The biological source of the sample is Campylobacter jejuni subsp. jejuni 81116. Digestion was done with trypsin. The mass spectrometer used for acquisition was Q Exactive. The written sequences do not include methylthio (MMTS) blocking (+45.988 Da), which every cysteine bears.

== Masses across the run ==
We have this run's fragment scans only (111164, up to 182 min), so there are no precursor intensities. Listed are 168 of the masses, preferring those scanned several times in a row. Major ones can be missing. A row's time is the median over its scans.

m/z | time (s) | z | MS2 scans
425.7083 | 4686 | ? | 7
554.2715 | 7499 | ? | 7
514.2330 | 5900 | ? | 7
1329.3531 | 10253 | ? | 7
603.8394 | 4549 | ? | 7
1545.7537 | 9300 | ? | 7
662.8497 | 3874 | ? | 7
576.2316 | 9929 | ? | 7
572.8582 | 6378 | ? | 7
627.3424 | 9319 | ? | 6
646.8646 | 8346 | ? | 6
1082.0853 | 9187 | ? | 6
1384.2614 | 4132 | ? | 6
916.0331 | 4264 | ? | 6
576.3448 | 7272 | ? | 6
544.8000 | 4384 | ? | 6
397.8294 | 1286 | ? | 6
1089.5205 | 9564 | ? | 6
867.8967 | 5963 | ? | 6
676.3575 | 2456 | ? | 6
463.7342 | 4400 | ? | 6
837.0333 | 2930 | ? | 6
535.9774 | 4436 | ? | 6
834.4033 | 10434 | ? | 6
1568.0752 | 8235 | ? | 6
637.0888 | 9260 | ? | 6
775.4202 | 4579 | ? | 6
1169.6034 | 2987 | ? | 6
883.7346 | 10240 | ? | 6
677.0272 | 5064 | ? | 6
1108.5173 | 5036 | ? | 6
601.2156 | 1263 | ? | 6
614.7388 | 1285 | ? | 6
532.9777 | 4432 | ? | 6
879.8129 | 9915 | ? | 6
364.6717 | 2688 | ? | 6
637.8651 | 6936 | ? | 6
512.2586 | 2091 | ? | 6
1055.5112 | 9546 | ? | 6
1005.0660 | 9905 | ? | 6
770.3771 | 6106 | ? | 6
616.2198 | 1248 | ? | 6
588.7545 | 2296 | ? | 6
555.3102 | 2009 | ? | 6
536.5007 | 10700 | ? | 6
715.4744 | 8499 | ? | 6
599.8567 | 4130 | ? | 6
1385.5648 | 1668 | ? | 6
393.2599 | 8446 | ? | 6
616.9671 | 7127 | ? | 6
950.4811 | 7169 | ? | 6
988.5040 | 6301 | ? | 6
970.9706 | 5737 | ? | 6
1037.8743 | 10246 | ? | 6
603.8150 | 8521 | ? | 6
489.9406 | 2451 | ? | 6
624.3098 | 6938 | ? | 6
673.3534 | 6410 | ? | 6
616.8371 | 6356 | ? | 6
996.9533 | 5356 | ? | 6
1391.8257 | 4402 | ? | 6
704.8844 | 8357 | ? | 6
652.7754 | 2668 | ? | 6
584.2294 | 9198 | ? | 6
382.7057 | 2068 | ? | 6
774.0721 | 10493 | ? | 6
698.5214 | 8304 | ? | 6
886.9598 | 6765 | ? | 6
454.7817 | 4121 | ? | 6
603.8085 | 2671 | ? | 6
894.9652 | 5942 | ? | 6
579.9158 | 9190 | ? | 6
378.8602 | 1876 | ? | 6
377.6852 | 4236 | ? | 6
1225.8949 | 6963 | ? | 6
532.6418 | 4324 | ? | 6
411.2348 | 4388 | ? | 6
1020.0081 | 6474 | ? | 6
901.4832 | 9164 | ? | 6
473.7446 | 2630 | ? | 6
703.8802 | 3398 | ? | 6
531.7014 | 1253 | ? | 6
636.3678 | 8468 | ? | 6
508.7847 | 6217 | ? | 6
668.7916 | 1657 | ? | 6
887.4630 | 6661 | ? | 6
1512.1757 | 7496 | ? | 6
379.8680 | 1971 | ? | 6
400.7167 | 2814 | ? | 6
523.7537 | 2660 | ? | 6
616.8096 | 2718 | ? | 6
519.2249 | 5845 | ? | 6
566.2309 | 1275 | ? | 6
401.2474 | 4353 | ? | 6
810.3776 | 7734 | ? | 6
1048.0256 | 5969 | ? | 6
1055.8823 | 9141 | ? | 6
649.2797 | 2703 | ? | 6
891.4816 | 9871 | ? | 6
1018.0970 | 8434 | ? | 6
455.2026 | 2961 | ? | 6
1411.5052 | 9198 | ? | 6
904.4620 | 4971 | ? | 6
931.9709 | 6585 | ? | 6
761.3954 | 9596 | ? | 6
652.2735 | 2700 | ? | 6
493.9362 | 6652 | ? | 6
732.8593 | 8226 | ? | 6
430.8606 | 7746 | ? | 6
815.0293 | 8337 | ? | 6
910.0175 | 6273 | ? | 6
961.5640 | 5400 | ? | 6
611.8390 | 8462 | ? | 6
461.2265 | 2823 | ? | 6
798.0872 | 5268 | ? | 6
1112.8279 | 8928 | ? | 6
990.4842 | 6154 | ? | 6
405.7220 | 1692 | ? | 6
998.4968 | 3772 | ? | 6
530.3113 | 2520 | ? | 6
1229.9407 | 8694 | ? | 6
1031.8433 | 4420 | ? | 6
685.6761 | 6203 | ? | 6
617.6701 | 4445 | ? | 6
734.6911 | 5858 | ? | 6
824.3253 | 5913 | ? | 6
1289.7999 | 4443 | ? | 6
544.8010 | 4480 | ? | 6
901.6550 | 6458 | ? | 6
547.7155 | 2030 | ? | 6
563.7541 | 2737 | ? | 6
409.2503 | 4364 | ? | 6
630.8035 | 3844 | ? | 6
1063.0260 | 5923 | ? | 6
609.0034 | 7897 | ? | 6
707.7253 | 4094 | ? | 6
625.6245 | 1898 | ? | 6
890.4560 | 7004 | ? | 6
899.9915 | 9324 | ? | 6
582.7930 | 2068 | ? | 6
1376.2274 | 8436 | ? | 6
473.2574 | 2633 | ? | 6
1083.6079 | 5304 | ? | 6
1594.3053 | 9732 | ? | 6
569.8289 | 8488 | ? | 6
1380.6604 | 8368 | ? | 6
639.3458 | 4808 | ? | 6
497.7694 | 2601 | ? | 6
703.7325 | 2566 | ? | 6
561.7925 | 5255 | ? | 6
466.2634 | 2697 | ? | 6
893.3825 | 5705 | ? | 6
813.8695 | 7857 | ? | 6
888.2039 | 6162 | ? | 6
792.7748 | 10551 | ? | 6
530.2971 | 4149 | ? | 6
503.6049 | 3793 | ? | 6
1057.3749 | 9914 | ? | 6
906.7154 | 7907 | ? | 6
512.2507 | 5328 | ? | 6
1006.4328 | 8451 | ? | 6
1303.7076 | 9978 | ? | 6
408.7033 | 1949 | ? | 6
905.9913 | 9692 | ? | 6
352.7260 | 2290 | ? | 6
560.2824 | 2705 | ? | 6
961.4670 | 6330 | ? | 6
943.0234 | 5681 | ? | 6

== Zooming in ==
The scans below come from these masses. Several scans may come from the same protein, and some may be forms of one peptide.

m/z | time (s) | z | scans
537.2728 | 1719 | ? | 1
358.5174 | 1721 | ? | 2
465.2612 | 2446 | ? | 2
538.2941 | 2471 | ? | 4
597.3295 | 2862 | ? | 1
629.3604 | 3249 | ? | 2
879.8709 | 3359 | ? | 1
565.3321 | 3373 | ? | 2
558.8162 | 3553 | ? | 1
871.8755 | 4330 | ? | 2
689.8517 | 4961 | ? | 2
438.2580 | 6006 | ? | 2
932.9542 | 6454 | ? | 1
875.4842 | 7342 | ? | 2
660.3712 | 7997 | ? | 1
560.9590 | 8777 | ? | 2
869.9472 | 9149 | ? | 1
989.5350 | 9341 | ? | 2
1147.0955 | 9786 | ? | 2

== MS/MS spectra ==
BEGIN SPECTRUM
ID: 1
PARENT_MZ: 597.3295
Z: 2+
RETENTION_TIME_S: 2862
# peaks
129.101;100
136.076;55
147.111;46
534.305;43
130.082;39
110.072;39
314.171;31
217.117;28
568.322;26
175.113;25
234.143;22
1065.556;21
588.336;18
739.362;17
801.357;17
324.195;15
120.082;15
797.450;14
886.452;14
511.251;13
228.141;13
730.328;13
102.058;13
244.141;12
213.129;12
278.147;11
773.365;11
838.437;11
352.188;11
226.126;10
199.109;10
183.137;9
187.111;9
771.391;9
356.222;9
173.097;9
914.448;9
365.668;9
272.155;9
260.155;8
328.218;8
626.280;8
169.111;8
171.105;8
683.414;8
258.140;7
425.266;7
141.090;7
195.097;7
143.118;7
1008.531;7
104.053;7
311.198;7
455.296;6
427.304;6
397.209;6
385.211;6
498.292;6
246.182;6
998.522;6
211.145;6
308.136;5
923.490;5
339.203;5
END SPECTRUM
Putative peptide: KGGLVLDNYSK, probability 0.99
Protein: Glutathionylspermidine synthase family protein (F9S17_04515, A0A626TSJ7)
Annotation: 129.10 [y1-H2O] | 136.08 [Y immonium] | 147.11 [y1] | 217.12 [y2-NH3] | 234.14 [y2] | 1065.56 [y10] | 588.34 [precursor-H2O(2+)] | 739.36 [y6] | 797.45 [b8] | 511.25 [y4] | 838.44 [y7] | 356.22 [b4] | 626.28 [y5] | 683.41 [b7] | 1008.53 [y9] | 455.30 [b5] | 427.30 [a5] | 397.21 [y3] | 339.20 [b4-NH3]

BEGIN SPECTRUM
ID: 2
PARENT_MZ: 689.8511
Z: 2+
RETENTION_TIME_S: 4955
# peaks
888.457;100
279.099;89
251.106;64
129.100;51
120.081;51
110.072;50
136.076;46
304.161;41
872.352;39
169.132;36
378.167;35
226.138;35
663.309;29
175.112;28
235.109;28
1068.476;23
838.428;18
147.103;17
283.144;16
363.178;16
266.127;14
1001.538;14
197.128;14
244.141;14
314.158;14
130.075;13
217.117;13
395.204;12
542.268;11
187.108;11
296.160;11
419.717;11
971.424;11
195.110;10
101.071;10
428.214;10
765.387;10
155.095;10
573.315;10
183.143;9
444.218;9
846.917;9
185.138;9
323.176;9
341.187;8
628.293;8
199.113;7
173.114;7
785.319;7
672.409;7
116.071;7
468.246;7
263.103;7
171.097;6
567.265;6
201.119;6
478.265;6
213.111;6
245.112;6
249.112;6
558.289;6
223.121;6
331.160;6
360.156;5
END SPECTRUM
Putative peptide: DYVIPKPFDER, probability 0.98
Protein: Malate dehydrogenase (AA929_03920, A0A5Y9F9H8)
Annotation: 888.46 [y7] | 279.10 [b2] | 251.11 [a2] | 120.08 [F immonium] | 136.08 [Y immonium] | 304.16 [y2] | 378.17 [b3] | 663.31 [y5] | 1001.54 [y8] | 360.16 [b3-H2O]

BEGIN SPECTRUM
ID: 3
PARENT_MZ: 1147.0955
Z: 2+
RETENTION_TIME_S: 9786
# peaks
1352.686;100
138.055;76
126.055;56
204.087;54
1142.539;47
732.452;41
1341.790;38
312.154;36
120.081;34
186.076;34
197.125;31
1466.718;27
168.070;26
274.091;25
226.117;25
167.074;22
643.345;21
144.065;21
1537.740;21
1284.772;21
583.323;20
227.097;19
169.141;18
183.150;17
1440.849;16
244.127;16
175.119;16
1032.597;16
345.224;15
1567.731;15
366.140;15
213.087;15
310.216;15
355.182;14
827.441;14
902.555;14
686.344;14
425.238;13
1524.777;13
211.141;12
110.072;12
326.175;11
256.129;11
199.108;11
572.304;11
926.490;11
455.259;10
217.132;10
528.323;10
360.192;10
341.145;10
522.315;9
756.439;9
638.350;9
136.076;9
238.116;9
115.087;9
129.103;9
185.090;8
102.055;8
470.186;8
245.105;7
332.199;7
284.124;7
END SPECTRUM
Putative peptide: DPVIFALANPIPEVMPEDVAR, probability 0.99
Protein: Malate dehydrogenase (AA929_03920, A0A5Y9F9H8)
Annotation: 1352.69 [y12] | 1142.54 [y10] | 312.15 [b3] | 120.08 [F immonium] | 1466.72 [y13] | 643.35 [b6] | 1537.74 [y14] | 175.12 [y1] | 345.22 [y3] | 213.09 [b2] | 686.34 [y6] | 425.24 [b4] | 572.30 [b5] | 756.44 [b7] | 185.09 [a2] | 102.06 [E immonium]

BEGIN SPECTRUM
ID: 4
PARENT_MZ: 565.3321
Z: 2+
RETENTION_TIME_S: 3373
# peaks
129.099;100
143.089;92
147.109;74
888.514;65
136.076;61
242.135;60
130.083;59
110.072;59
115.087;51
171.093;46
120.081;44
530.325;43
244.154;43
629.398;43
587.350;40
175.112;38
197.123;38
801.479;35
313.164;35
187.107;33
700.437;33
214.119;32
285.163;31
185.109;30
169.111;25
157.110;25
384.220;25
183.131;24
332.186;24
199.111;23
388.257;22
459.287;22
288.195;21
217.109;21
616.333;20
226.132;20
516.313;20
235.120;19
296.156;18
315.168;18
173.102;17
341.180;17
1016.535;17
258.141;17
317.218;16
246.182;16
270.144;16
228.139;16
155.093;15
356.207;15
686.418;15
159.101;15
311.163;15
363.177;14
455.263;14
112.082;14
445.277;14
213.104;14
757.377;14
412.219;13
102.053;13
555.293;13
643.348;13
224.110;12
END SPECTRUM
Putative peptide: AAVSTAVAAAAVK, probability 0.99
Protein: Malate dehydrogenase (AA929_03920, A0A5Y9F9H8)
Annotation: 888.51 [y10] | 115.09 [a2] | 530.33 [y6] | 629.40 [y7] | 801.48 [y9] | 700.44 [y8] | 388.26 [y4] | 459.29 [y5] | 317.22 [y3] | 246.18 [y2] | 412.22 [b5-H2O]
Likely interfering peptide: INTNVAALNAK (2+, m/z 564.82): 445.28 [y4] | 516.31 [y5] | 587.35 [y6] | 686.42 [y7]

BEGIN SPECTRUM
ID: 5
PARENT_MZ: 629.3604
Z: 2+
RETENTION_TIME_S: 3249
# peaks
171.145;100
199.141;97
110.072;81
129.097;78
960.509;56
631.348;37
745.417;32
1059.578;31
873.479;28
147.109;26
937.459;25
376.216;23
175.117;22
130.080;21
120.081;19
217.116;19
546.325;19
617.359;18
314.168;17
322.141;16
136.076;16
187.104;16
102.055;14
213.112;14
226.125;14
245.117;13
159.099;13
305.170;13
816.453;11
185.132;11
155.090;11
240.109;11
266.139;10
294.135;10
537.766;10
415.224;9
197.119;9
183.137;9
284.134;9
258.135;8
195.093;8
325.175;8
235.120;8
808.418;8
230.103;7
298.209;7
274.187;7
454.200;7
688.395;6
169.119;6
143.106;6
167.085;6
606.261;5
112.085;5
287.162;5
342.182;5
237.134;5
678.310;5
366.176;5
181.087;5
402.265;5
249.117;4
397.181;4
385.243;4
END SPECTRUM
Putative peptide: VVVSGAGAAGIASAK, probability 0.99
Protein: Malate dehydrogenase (AA929_03920, A0A5Y9F9H8)
Annotation: 171.15 [a2] | 199.14 [b2] | 960.51 [y12] | 745.42 [y9] | 1059.58 [y13] | 873.48 [y11] | 376.22 [y4] | 546.33 [y6] | 617.36 [y7] | 816.45 [y10] | 298.21 [b3] | 688.40 [y8] | 385.24 [b4]

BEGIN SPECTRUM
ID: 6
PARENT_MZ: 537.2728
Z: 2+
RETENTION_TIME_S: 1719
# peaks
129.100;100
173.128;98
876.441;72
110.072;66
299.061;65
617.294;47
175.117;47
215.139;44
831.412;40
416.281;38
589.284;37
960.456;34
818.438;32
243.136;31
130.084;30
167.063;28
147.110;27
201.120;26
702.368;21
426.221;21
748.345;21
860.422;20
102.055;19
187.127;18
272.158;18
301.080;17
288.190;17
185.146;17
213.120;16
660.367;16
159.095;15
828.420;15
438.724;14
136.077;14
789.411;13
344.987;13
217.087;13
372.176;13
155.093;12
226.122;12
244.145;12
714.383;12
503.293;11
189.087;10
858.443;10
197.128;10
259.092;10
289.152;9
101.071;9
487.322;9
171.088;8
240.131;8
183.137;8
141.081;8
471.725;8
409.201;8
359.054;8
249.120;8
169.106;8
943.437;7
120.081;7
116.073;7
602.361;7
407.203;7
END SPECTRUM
Putative peptide: IEEIYHNR, probability 0.99
Protein: 4Fe-4S dicluster domain-containing protein (FBF98_07860, A0A5T1BNJ2)
Annotation: 110.07 [H immonium] | 175.12 [y1] | 215.14 [a2] | 831.41 [y6] | 589.28 [y4] | 960.46 [y7] | 243.14 [b2] | 702.37 [y5] | 426.22 [y3] | 102.06 [E immonium] | 136.08 [Y immonium] | 372.18 [b3] | 471.73 [y7-H2O(2+)] | 407.20 [y6-H2O(2+)]

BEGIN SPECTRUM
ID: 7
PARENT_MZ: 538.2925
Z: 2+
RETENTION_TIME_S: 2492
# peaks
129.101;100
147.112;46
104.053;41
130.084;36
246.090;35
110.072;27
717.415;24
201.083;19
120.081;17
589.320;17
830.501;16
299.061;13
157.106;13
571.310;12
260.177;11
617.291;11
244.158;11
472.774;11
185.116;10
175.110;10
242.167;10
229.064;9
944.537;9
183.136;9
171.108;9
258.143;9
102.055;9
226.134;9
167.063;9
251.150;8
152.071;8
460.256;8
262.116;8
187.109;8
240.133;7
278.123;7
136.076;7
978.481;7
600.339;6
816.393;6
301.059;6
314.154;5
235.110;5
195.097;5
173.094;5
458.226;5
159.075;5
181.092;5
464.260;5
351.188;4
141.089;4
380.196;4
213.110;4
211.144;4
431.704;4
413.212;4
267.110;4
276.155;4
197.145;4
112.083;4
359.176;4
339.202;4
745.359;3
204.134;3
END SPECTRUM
Putative peptide: MNLKEEALK, probability 0.99
Protein: Malate dehydrogenase (AA929_03920, A0A5Y9F9H8)
Annotation: 129.10 [y1-H2O] | 147.11 [y1] | 104.05 [M immonium] | 130.08 [y1-NH3] | 246.09 [b2] | 717.42 [y6] | 589.32 [y5] | 830.50 [y7] | 571.31 [y5-H2O] | 472.77 [y8(2+)] | 229.06 [b2-NH3] | 944.54 [y8] | 102.06 [E immonium] | 816.39 [b7] | 458.23 [KEEA internal] | 464.26 [y8-NH3(2+)] | 359.18 [b3] | 745.36 [b6]

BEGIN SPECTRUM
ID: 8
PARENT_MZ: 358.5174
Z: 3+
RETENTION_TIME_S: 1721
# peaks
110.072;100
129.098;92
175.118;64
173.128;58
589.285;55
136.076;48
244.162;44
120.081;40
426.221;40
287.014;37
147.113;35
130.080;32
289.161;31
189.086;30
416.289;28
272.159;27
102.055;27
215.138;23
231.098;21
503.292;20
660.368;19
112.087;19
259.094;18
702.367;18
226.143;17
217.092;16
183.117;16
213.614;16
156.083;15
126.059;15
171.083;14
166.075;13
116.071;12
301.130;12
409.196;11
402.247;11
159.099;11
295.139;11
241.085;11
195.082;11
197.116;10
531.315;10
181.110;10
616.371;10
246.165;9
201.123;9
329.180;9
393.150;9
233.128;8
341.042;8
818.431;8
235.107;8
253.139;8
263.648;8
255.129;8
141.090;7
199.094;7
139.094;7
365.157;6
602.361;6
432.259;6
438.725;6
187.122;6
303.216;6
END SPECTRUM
The same neutral mass as scan 6, at another charge and at about the same time. Shared peaks include that scan's y1, y3, y4 and y5.
Putative peptide: IEEIYHNR, probability 0.99
Protein: 4Fe-4S dicluster domain-containing protein (FBF98_07860, A0A5T1BNJ2)
Annotation: 110.07 [H immonium] | 175.12 [y1] | 589.29 [y4] | 136.08 [Y immonium] | 426.22 [y3] | 289.16 [y2] | 102.06 [E immonium] | 215.14 [a2] | 112.09 [R-NH3 immonium] | 702.37 [y5] | 213.61 [y3(2+)] | 409.20 [y3-NH3]

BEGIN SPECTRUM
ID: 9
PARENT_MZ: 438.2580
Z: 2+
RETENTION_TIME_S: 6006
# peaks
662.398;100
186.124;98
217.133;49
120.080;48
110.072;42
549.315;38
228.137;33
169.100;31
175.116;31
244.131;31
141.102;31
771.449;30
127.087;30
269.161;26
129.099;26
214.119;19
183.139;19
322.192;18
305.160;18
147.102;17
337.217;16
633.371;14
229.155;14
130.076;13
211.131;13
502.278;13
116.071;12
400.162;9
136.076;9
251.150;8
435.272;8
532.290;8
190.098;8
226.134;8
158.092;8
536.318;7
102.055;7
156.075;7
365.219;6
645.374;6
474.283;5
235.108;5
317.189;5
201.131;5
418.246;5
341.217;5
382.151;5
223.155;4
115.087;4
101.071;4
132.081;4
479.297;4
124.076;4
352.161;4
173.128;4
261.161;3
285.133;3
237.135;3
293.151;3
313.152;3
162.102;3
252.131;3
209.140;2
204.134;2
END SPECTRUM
Putative peptide: NVLNIFR, probability 0.90
Protein: dUTPase (dut, A0A5Y6T6K1)
Annotation: 662.40 [y5] | 186.12 [a2] | 120.08 [F immonium] | 549.32 [y4] | 175.12 [y1] | 214.12 [b2] | 305.16 [y2-NH3] | 435.27 [y3] | 532.29 [y4-NH3] | 158.09 [y1-NH3] | 536.32 [b5-H2O] | 645.37 [y5-NH3] | 418.25 [y3-NH3] | 341.22 [LNI internal] | 261.16 [IF internal]

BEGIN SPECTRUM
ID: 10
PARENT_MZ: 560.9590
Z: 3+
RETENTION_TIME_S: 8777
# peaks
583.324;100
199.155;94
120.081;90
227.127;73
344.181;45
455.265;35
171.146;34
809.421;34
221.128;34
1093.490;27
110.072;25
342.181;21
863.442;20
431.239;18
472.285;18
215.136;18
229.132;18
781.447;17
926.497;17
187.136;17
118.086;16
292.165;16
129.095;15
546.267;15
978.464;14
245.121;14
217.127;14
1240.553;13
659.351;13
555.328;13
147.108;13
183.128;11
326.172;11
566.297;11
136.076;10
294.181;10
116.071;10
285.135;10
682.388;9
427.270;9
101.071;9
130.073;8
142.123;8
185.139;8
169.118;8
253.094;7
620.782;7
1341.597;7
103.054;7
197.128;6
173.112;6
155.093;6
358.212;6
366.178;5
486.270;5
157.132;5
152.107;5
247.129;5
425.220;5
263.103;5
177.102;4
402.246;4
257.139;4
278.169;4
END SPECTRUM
Putative peptide: ILLTFDDGFIDHFK, probability 0.50; else ILLTFDDGFLDHFK, probability 0.50
Protein: Polysaccharide deacetylase family protein (F2N15_07630, A0A6C7ULV1)
Annotation, assuming the first: 120.08 [F immonium] | 1093.49 [y9] | 110.07 [H immonium] | 863.44 [y7] | 431.24 [y3] | 546.27 [y4] | 978.46 [y8] | 1240.55 [y10] | 659.35 [y5] | 294.18 [y2] | 620.78 [y10(2+)] | 1341.60 [y11] | 366.18 [IDH internal]

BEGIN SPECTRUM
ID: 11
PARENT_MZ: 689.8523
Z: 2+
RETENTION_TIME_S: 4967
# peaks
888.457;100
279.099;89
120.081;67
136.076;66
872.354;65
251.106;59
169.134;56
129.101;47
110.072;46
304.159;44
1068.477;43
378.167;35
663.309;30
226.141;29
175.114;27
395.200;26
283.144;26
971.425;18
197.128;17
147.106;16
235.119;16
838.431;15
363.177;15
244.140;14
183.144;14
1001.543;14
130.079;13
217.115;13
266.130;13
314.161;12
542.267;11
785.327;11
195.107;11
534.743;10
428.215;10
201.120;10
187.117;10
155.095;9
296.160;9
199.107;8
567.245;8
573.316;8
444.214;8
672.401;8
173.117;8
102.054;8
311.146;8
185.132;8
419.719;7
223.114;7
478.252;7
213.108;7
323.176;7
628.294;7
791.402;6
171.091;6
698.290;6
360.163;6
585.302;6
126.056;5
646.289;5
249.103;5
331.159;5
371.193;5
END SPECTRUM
Same precursor as scan 2 and at about the same time. The peaks in common include that scan's b2, b3, y2, y5, y7 and y8.
Putative peptide: DYVIPKPFDER, probability 0.99
Protein: Malate dehydrogenase (AA929_03920, A0A5Y9F9H8)
Annotation: 888.46 [y7] | 279.10 [b2] | 120.08 [F immonium] | 136.08 [Y immonium] | 251.11 [a2] | 304.16 [y2] | 378.17 [b3] | 663.31 [y5] | 1001.54 [y8] | 102.05 [E immonium] | 791.40 [y6] | 585.30 [PKPFD internal] | 646.29 [y5-NH3]
Likely interfering peptide: FYPVSSMGDYGR (2+, m/z 689.81): 698.29 [y6] | 785.33 [y7] | 872.35 [y8] | 971.43 [y9] | 1068.48 [y10]

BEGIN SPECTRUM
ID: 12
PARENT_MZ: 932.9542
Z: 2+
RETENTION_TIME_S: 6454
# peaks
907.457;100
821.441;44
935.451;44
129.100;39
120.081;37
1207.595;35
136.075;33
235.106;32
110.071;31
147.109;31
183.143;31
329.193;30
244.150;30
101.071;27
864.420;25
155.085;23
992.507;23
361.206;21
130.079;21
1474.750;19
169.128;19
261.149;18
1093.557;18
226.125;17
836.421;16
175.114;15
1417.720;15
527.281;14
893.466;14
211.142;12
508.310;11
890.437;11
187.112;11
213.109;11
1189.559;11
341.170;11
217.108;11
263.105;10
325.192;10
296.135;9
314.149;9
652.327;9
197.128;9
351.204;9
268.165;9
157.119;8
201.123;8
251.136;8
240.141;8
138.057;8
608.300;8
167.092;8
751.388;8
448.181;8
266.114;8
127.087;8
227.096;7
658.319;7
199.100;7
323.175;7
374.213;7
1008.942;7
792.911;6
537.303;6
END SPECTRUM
Putative peptide: DFQGPINTGNPSEFTIK, probability 0.99
Protein: SDR family NAD-dependent epimerase/dehydratase (AA929_05160, A0A5T0YK69)
Annotation: 821.44 [y7] | 120.08 [F immonium] | 1207.60 [y11] | 235.11 [a2] | 101.07 [Q immonium] | 992.51 [y9] | 1474.75 [y14] | 1093.56 [y10] | 1417.72 [y13] | 508.31 [y4] | 263.11 [b2] | 652.33 [y12-NH3(2+)] | 268.17 [GPI internal] | 448.18 [b4] | 658.32 [b6] | 792.91 [y15-H2O(2+)]

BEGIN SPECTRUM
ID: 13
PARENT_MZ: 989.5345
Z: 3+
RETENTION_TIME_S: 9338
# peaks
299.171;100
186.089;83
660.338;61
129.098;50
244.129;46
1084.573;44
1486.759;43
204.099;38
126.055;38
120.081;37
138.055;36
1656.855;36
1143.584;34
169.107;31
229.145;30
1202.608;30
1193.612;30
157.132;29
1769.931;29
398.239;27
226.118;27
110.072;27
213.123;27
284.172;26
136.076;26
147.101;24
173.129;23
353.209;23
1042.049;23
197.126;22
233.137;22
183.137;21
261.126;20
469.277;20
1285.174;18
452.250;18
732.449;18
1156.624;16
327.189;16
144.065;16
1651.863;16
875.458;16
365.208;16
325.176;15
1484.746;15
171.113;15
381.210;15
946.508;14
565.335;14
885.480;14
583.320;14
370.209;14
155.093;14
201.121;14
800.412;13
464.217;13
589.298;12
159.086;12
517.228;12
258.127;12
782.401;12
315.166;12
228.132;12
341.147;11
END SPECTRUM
Putative peptide: ANLVAIVSDGSAVLGLGNIGAQASKPVMEGK, probability 0.90
Protein: Malate dehydrogenase (AA929_03920, A0A5Y9F9H8)
Annotation: 299.17 [b3] | 186.09 [b2] | 660.34 [y6] | 1486.76 [y15] | 1656.86 [y17] | 1143.58 [y24(2+)] | 1202.61 [y12] | 1769.93 [y18] | 398.24 [b4] | 469.28 [b5] | 1285.17 [y27(2+)] | 452.25 [b5-NH3] | 875.46 [y8] | 381.21 [b4-NH3] | 946.51 [y9] | 565.34 [b6-NH3] | 885.48 [y18(2+)] | 370.21 [IGAQ internal] | 464.22 [y4] | 315.17 [y3-H2O] | 228.13 [GLG internal]

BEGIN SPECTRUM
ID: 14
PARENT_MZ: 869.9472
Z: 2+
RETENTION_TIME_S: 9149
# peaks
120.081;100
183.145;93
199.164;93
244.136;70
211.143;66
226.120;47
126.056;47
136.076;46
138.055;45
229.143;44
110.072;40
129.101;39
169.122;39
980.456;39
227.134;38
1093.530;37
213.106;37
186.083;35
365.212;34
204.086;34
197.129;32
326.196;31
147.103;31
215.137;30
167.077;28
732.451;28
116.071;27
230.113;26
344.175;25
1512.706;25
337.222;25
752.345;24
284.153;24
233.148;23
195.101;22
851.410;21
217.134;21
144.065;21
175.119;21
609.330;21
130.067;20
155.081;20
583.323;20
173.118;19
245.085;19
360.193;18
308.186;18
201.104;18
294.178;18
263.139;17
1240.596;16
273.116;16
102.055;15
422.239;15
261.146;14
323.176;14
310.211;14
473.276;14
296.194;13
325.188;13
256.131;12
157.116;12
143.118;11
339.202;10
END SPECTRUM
Putative peptide: IIGNTFIEVFEEEAK, probability 0.90
Protein: GMP synthase [glutamine-hydrolyzing] (guaA, A8FMV3)
Annotation: 120.08 [F immonium] | 129.10 [y1-H2O] | 980.46 [y8] | 1093.53 [y9] | 1512.71 [y13] | 752.35 [y6] | 851.41 [y7] | 1240.60 [y10] | 102.06 [E immonium]

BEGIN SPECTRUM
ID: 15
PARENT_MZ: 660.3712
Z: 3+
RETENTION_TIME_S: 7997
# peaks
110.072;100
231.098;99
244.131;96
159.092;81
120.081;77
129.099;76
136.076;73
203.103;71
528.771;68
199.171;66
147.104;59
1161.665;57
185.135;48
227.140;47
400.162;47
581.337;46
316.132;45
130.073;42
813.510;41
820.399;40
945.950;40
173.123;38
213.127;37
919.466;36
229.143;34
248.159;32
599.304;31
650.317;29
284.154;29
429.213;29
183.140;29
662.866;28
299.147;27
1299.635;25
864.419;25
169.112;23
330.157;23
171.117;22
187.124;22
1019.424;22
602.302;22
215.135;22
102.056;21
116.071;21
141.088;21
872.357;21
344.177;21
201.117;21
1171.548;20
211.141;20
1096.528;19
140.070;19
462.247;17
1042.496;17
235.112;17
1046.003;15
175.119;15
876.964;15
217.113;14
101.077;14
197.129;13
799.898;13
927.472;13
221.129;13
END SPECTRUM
Putative peptide: ILWELYPNHPLLLETK, probability 0.90
Protein: Glutathionylspermidine synthase family protein (F9S17_04515, A0A626TSJ7)
Annotation: 110.07 [H immonium] | 159.09 [W immonium] | 136.08 [Y immonium] | 1161.67 [y10] | 581.34 [y10(2+)] | 813.51 [y7] | 248.16 [y2] | 429.21 [LWE internal] | 662.87 [y11(2+)] | 102.06 [E immonium] | 116.07 [y2-NH3(2+)] | 462.25 [NHPL internal] | 876.96 [y14(2+)]

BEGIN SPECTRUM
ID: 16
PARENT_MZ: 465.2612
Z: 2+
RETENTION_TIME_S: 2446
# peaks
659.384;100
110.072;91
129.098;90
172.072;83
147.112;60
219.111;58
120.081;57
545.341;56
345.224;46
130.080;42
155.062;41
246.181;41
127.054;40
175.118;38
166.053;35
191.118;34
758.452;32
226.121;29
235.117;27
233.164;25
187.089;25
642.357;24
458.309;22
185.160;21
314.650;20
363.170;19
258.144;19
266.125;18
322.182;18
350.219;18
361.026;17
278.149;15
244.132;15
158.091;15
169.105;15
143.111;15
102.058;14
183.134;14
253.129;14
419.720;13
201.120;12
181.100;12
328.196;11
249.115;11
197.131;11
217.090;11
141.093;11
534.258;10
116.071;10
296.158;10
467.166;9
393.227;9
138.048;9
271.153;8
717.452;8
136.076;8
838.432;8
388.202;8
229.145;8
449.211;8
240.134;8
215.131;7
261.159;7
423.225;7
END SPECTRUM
Putative peptide: GNVNSIGIR, probability 0.99
Protein: SDR family NAD-dependent epimerase/dehydratase (AA929_05160, A0A5T0YK69)
Annotation: 659.38 [y6] | 172.07 [b2] | 545.34 [y5] | 345.22 [y3] | 175.12 [y1] | 758.45 [y7] | 642.36 [y6-NH3] | 458.31 [y4] | 258.14 [SIG internal] | 158.09 [y1-NH3] | 253.13 [b3-H2O] | 328.20 [y3-NH3] | 240.13 [SIG-H2O internal]

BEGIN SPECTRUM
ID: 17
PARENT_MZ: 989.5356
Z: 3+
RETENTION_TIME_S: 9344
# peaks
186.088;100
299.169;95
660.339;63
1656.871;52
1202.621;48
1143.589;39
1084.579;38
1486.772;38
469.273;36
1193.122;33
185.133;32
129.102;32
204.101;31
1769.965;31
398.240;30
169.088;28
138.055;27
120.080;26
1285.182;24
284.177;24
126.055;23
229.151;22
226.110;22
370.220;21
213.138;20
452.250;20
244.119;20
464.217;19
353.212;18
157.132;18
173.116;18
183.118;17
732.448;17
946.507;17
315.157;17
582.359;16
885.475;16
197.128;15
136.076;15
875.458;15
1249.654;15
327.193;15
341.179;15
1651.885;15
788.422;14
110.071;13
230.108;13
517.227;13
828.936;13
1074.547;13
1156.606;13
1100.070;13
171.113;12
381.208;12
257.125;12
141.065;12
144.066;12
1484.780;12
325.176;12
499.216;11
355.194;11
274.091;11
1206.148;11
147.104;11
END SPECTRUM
Same precursor as scan 13 and at about the same time. Shared peaks include scan 13's y9, y12, y15, y17, y18, y18(2+), y24(2+) and y27(2+).
Putative peptide: ANLVAIVSDGSAVLGLGNIGAQASKPVMEGK, probability 0.99
Protein: Malate dehydrogenase (AA929_03920, A0A5Y9F9H8)
Annotation: 186.09 [b2] | 299.17 [b3] | 660.34 [y6] | 1656.87 [y17] | 1202.62 [y12] | 1143.59 [y24(2+)] | 1486.77 [y15] | 469.27 [b5] | 1193.12 [y25(2+)] | 129.10 [y1-H2O] | 1769.97 [y18] | 398.24 [b4] | 1285.18 [y27(2+)] | 452.25 [b5-NH3] | 464.22 [y4] | 946.51 [y9] | 582.36 [b6] | 885.48 [y18(2+)] | 197.13 [PV internal] | 875.46 [y8] | 1249.65 [y26(2+)] | 1651.89 [b18] | 788.42 [y7] | 828.94 [y17(2+)] | 1074.55 [y10] | 1100.07 [y23(2+)] | 171.11 [VA internal] | 381.21 [b4-NH3] | 257.13 [GAQ internal]

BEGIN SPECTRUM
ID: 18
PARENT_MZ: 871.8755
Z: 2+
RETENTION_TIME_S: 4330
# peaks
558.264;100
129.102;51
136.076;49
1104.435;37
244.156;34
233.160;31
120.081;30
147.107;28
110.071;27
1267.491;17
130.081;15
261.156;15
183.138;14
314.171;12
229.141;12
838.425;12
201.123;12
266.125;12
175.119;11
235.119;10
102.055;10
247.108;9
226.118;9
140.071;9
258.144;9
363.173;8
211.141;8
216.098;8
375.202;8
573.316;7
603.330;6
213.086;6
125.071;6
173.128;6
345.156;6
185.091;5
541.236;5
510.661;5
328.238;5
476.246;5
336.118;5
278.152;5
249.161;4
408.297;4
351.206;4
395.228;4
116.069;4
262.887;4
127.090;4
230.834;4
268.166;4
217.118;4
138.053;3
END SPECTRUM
Putative peptide: IFNTYGENMDPNDGR, probability 0.90
Protein: SDR family NAD-dependent epimerase/dehydratase (AA929_05160, A0A5T0YK69)
Annotation: 558.26 [y5] | 136.08 [Y immonium] | 1104.44 [y10] | 120.08 [F immonium] | 1267.49 [y11] | 261.16 [b2] | 175.12 [y1] | 102.06 [E immonium] | 375.20 [b3] | 541.24 [y5-NH3] | 476.25 [b4]

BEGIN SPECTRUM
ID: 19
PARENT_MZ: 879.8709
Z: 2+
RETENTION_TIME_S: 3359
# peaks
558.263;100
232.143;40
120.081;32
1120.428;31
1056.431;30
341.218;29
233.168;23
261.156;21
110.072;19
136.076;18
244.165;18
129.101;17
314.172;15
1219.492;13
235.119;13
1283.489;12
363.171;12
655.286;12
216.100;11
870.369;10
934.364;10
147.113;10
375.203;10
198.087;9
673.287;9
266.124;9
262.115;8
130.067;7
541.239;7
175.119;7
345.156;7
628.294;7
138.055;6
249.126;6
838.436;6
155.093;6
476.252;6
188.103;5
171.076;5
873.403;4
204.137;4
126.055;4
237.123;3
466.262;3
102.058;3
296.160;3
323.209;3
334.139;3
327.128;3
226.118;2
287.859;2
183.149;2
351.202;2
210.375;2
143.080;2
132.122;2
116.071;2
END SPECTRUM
Relative to scan 18, this peptide measures about 15.99 Da heavier. Recurring here: that scan's b2, b3, b4, y1 and y5. Moved by the same mass: scan 18's y10 to 1120.43, y11 to 1283.49.
Putative peptide: IFNTYGENM(+15.99)DPNDGR, probability 0.99
Protein: SDR family NAD-dependent epimerase/dehydratase (AA929_05160, A0A5T0YK69)
Annotation: 558.26 [y5] | 232.14 [y2] | 120.08 [F immonium] | 1120.43 [y10] | 1056.43 [y10-CH4SO] | 233.17 [a2] | 261.16 [b2] | 136.08 [Y immonium] | 1219.49 [y11-CH4SO] | 1283.49 [y11] | 655.29 [y6-H2O] | 870.37 [y8-CH4SO] | 934.36 [y8] | 375.20 [b3] | 673.29 [y6] | 541.24 [y5-NH3] | 175.12 [y1] | 476.25 [b4] | 327.13 [DPN internal]

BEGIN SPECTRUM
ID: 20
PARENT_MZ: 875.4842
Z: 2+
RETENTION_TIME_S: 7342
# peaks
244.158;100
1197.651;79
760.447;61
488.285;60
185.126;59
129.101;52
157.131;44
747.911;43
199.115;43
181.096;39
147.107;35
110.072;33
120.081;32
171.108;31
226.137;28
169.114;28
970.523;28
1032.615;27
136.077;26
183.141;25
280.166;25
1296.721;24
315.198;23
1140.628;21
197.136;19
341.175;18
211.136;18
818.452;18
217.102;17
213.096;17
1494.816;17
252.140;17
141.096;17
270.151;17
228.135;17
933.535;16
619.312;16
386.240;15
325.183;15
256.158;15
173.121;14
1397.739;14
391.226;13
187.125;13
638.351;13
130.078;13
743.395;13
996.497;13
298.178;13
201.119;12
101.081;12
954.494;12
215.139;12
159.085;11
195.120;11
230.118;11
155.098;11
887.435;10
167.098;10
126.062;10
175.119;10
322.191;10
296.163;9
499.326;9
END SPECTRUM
Putative peptide: ALAPTVGGINLEDIAAPK, probability 0.90
Protein: Malate dehydrogenase (AA929_03920, A0A5Y9F9H8)
Annotation: 1197.65 [y12] | 185.13 [b2] | 157.13 [a2] | 747.91 [y15(2+)] | 970.52 [y9] | 1296.72 [y13] | 315.20 [y3] | 1140.63 [y11] | 1494.82 [y15] | 228.14 [GGI internal] | 386.24 [y4] | 743.40 [y7] | 298.18 [y3-NH3] | 499.33 [y5]

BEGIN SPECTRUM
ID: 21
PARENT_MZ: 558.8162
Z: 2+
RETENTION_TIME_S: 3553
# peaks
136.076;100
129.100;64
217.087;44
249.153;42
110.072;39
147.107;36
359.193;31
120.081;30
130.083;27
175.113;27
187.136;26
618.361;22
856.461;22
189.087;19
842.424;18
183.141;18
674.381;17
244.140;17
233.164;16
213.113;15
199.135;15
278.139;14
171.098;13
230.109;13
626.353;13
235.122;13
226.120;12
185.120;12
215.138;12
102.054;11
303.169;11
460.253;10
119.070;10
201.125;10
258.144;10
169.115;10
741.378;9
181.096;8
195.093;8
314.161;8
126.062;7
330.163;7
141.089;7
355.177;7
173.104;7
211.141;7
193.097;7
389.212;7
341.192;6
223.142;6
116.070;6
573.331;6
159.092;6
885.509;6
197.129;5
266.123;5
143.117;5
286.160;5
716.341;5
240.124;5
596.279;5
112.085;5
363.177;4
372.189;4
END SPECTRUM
Putative peptide: SEIITIANQK, probability 0.85
Protein: ParA family protein (F2N06_03240, A0A3H9RPJ8)
Annotation: 189.09 [a2] | 674.38 [y6] | 102.05 [E immonium] | 460.25 [y4] | 258.14 [y2-NH3] | 330.16 [b3] | 389.21 [y3] | 573.33 [y5] | 372.19 [y3-NH3]

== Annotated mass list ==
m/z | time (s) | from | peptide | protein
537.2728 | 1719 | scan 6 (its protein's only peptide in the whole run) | IEEIYHNR | 4Fe-4S dicluster domain-containing protein (A0A5T1BNJ2) (rests on one peptide)
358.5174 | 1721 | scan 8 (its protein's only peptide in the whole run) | IEEIYHNR | 4Fe-4S dicluster domain-containing protein (A0A5T1BNJ2) (rests on one peptide)
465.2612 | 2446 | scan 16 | GNVNSIGIR | SDR family NAD-dependent epimerase/dehydratase (A0A5T0YK69)
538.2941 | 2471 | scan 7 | MNLKEEALK | Malate dehydrogenase (A0A5Y9F9H8)
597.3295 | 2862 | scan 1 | KGGLVLDNYSK | Glutathionylspermidine synthase family protein (A0A626TSJ7)
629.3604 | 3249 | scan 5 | VVVSGAGAAGIASAK | Malate dehydrogenase (A0A5Y9F9H8)
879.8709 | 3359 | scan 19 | IFNTYGENM(+15.99)DPNDGR | SDR family NAD-dependent epimerase/dehydratase (A0A5T0YK69)
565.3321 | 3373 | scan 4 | AAVSTAVAAAAVK | Malate dehydrogenase (A0A5Y9F9H8)
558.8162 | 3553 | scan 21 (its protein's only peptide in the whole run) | SEIITIANQK | ParA family protein (A0A3H9RPJ8) (rests on one peptide)
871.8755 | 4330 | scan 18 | IFNTYGENMDPNDGR | SDR family NAD-dependent epimerase/dehydratase (A0A5T0YK69)
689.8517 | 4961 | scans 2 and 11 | DYVIPKPFDER | Malate dehydrogenase (A0A5Y9F9H8)
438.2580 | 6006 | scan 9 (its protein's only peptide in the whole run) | NVLNIFR | dut (rests on one peptide)
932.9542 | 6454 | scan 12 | DFQGPINTGNPSEFTIK | SDR family NAD-dependent epimerase/dehydratase (A0A5T0YK69)
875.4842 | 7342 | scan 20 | ALAPTVGGINLEDIAAPK | Malate dehydrogenase (A0A5Y9F9H8)
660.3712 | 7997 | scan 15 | ILWELYPNHPLLLETK | Glutathionylspermidine synthase family protein (A0A626TSJ7)
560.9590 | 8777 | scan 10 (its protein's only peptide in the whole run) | ILLTFDDGFIDHFK (I or L uncertain) | Polysaccharide deacetylase family protein (A0A6C7ULV1) (rests on one peptide)
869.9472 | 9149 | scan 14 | IIGNTFIEVFEEEAK | guaA
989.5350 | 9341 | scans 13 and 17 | ANLVAIVSDGSAVLGLGNIGAQASKPVMEGK | Malate dehydrogenase (A0A5Y9F9H8)
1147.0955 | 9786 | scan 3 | DPVIFALANPIPEVMPEDVAR | Malate dehydrogenase (A0A5Y9F9H8)

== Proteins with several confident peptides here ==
- Scans 1 and 15: 2 peptides of Glutathionylspermidine synthase family protein (F9S17_04515, A0A626TSJ7). These scans cover residues 280-295 and 371-381 of its 389 residues.
- Scans 2, 3, 4, 5, 7, 11, 13, 17 and 20: 7 peptides of Malate dehydrogenase (AA929_03920, A0A5Y9F9H8). These scans cover residues 1-9, 59-89, 120-137, 184-198, 270-290, 367-377 and 380-392 of its 411 residues.
- Scans 12, 16, 18 and 19: 3 peptides of SDR family NAD-dependent epimerase/dehydratase (AA929_05160, A0A5T0YK69). These scans cover residues 136-144, 174-188 and 234-250 of its 318 residues.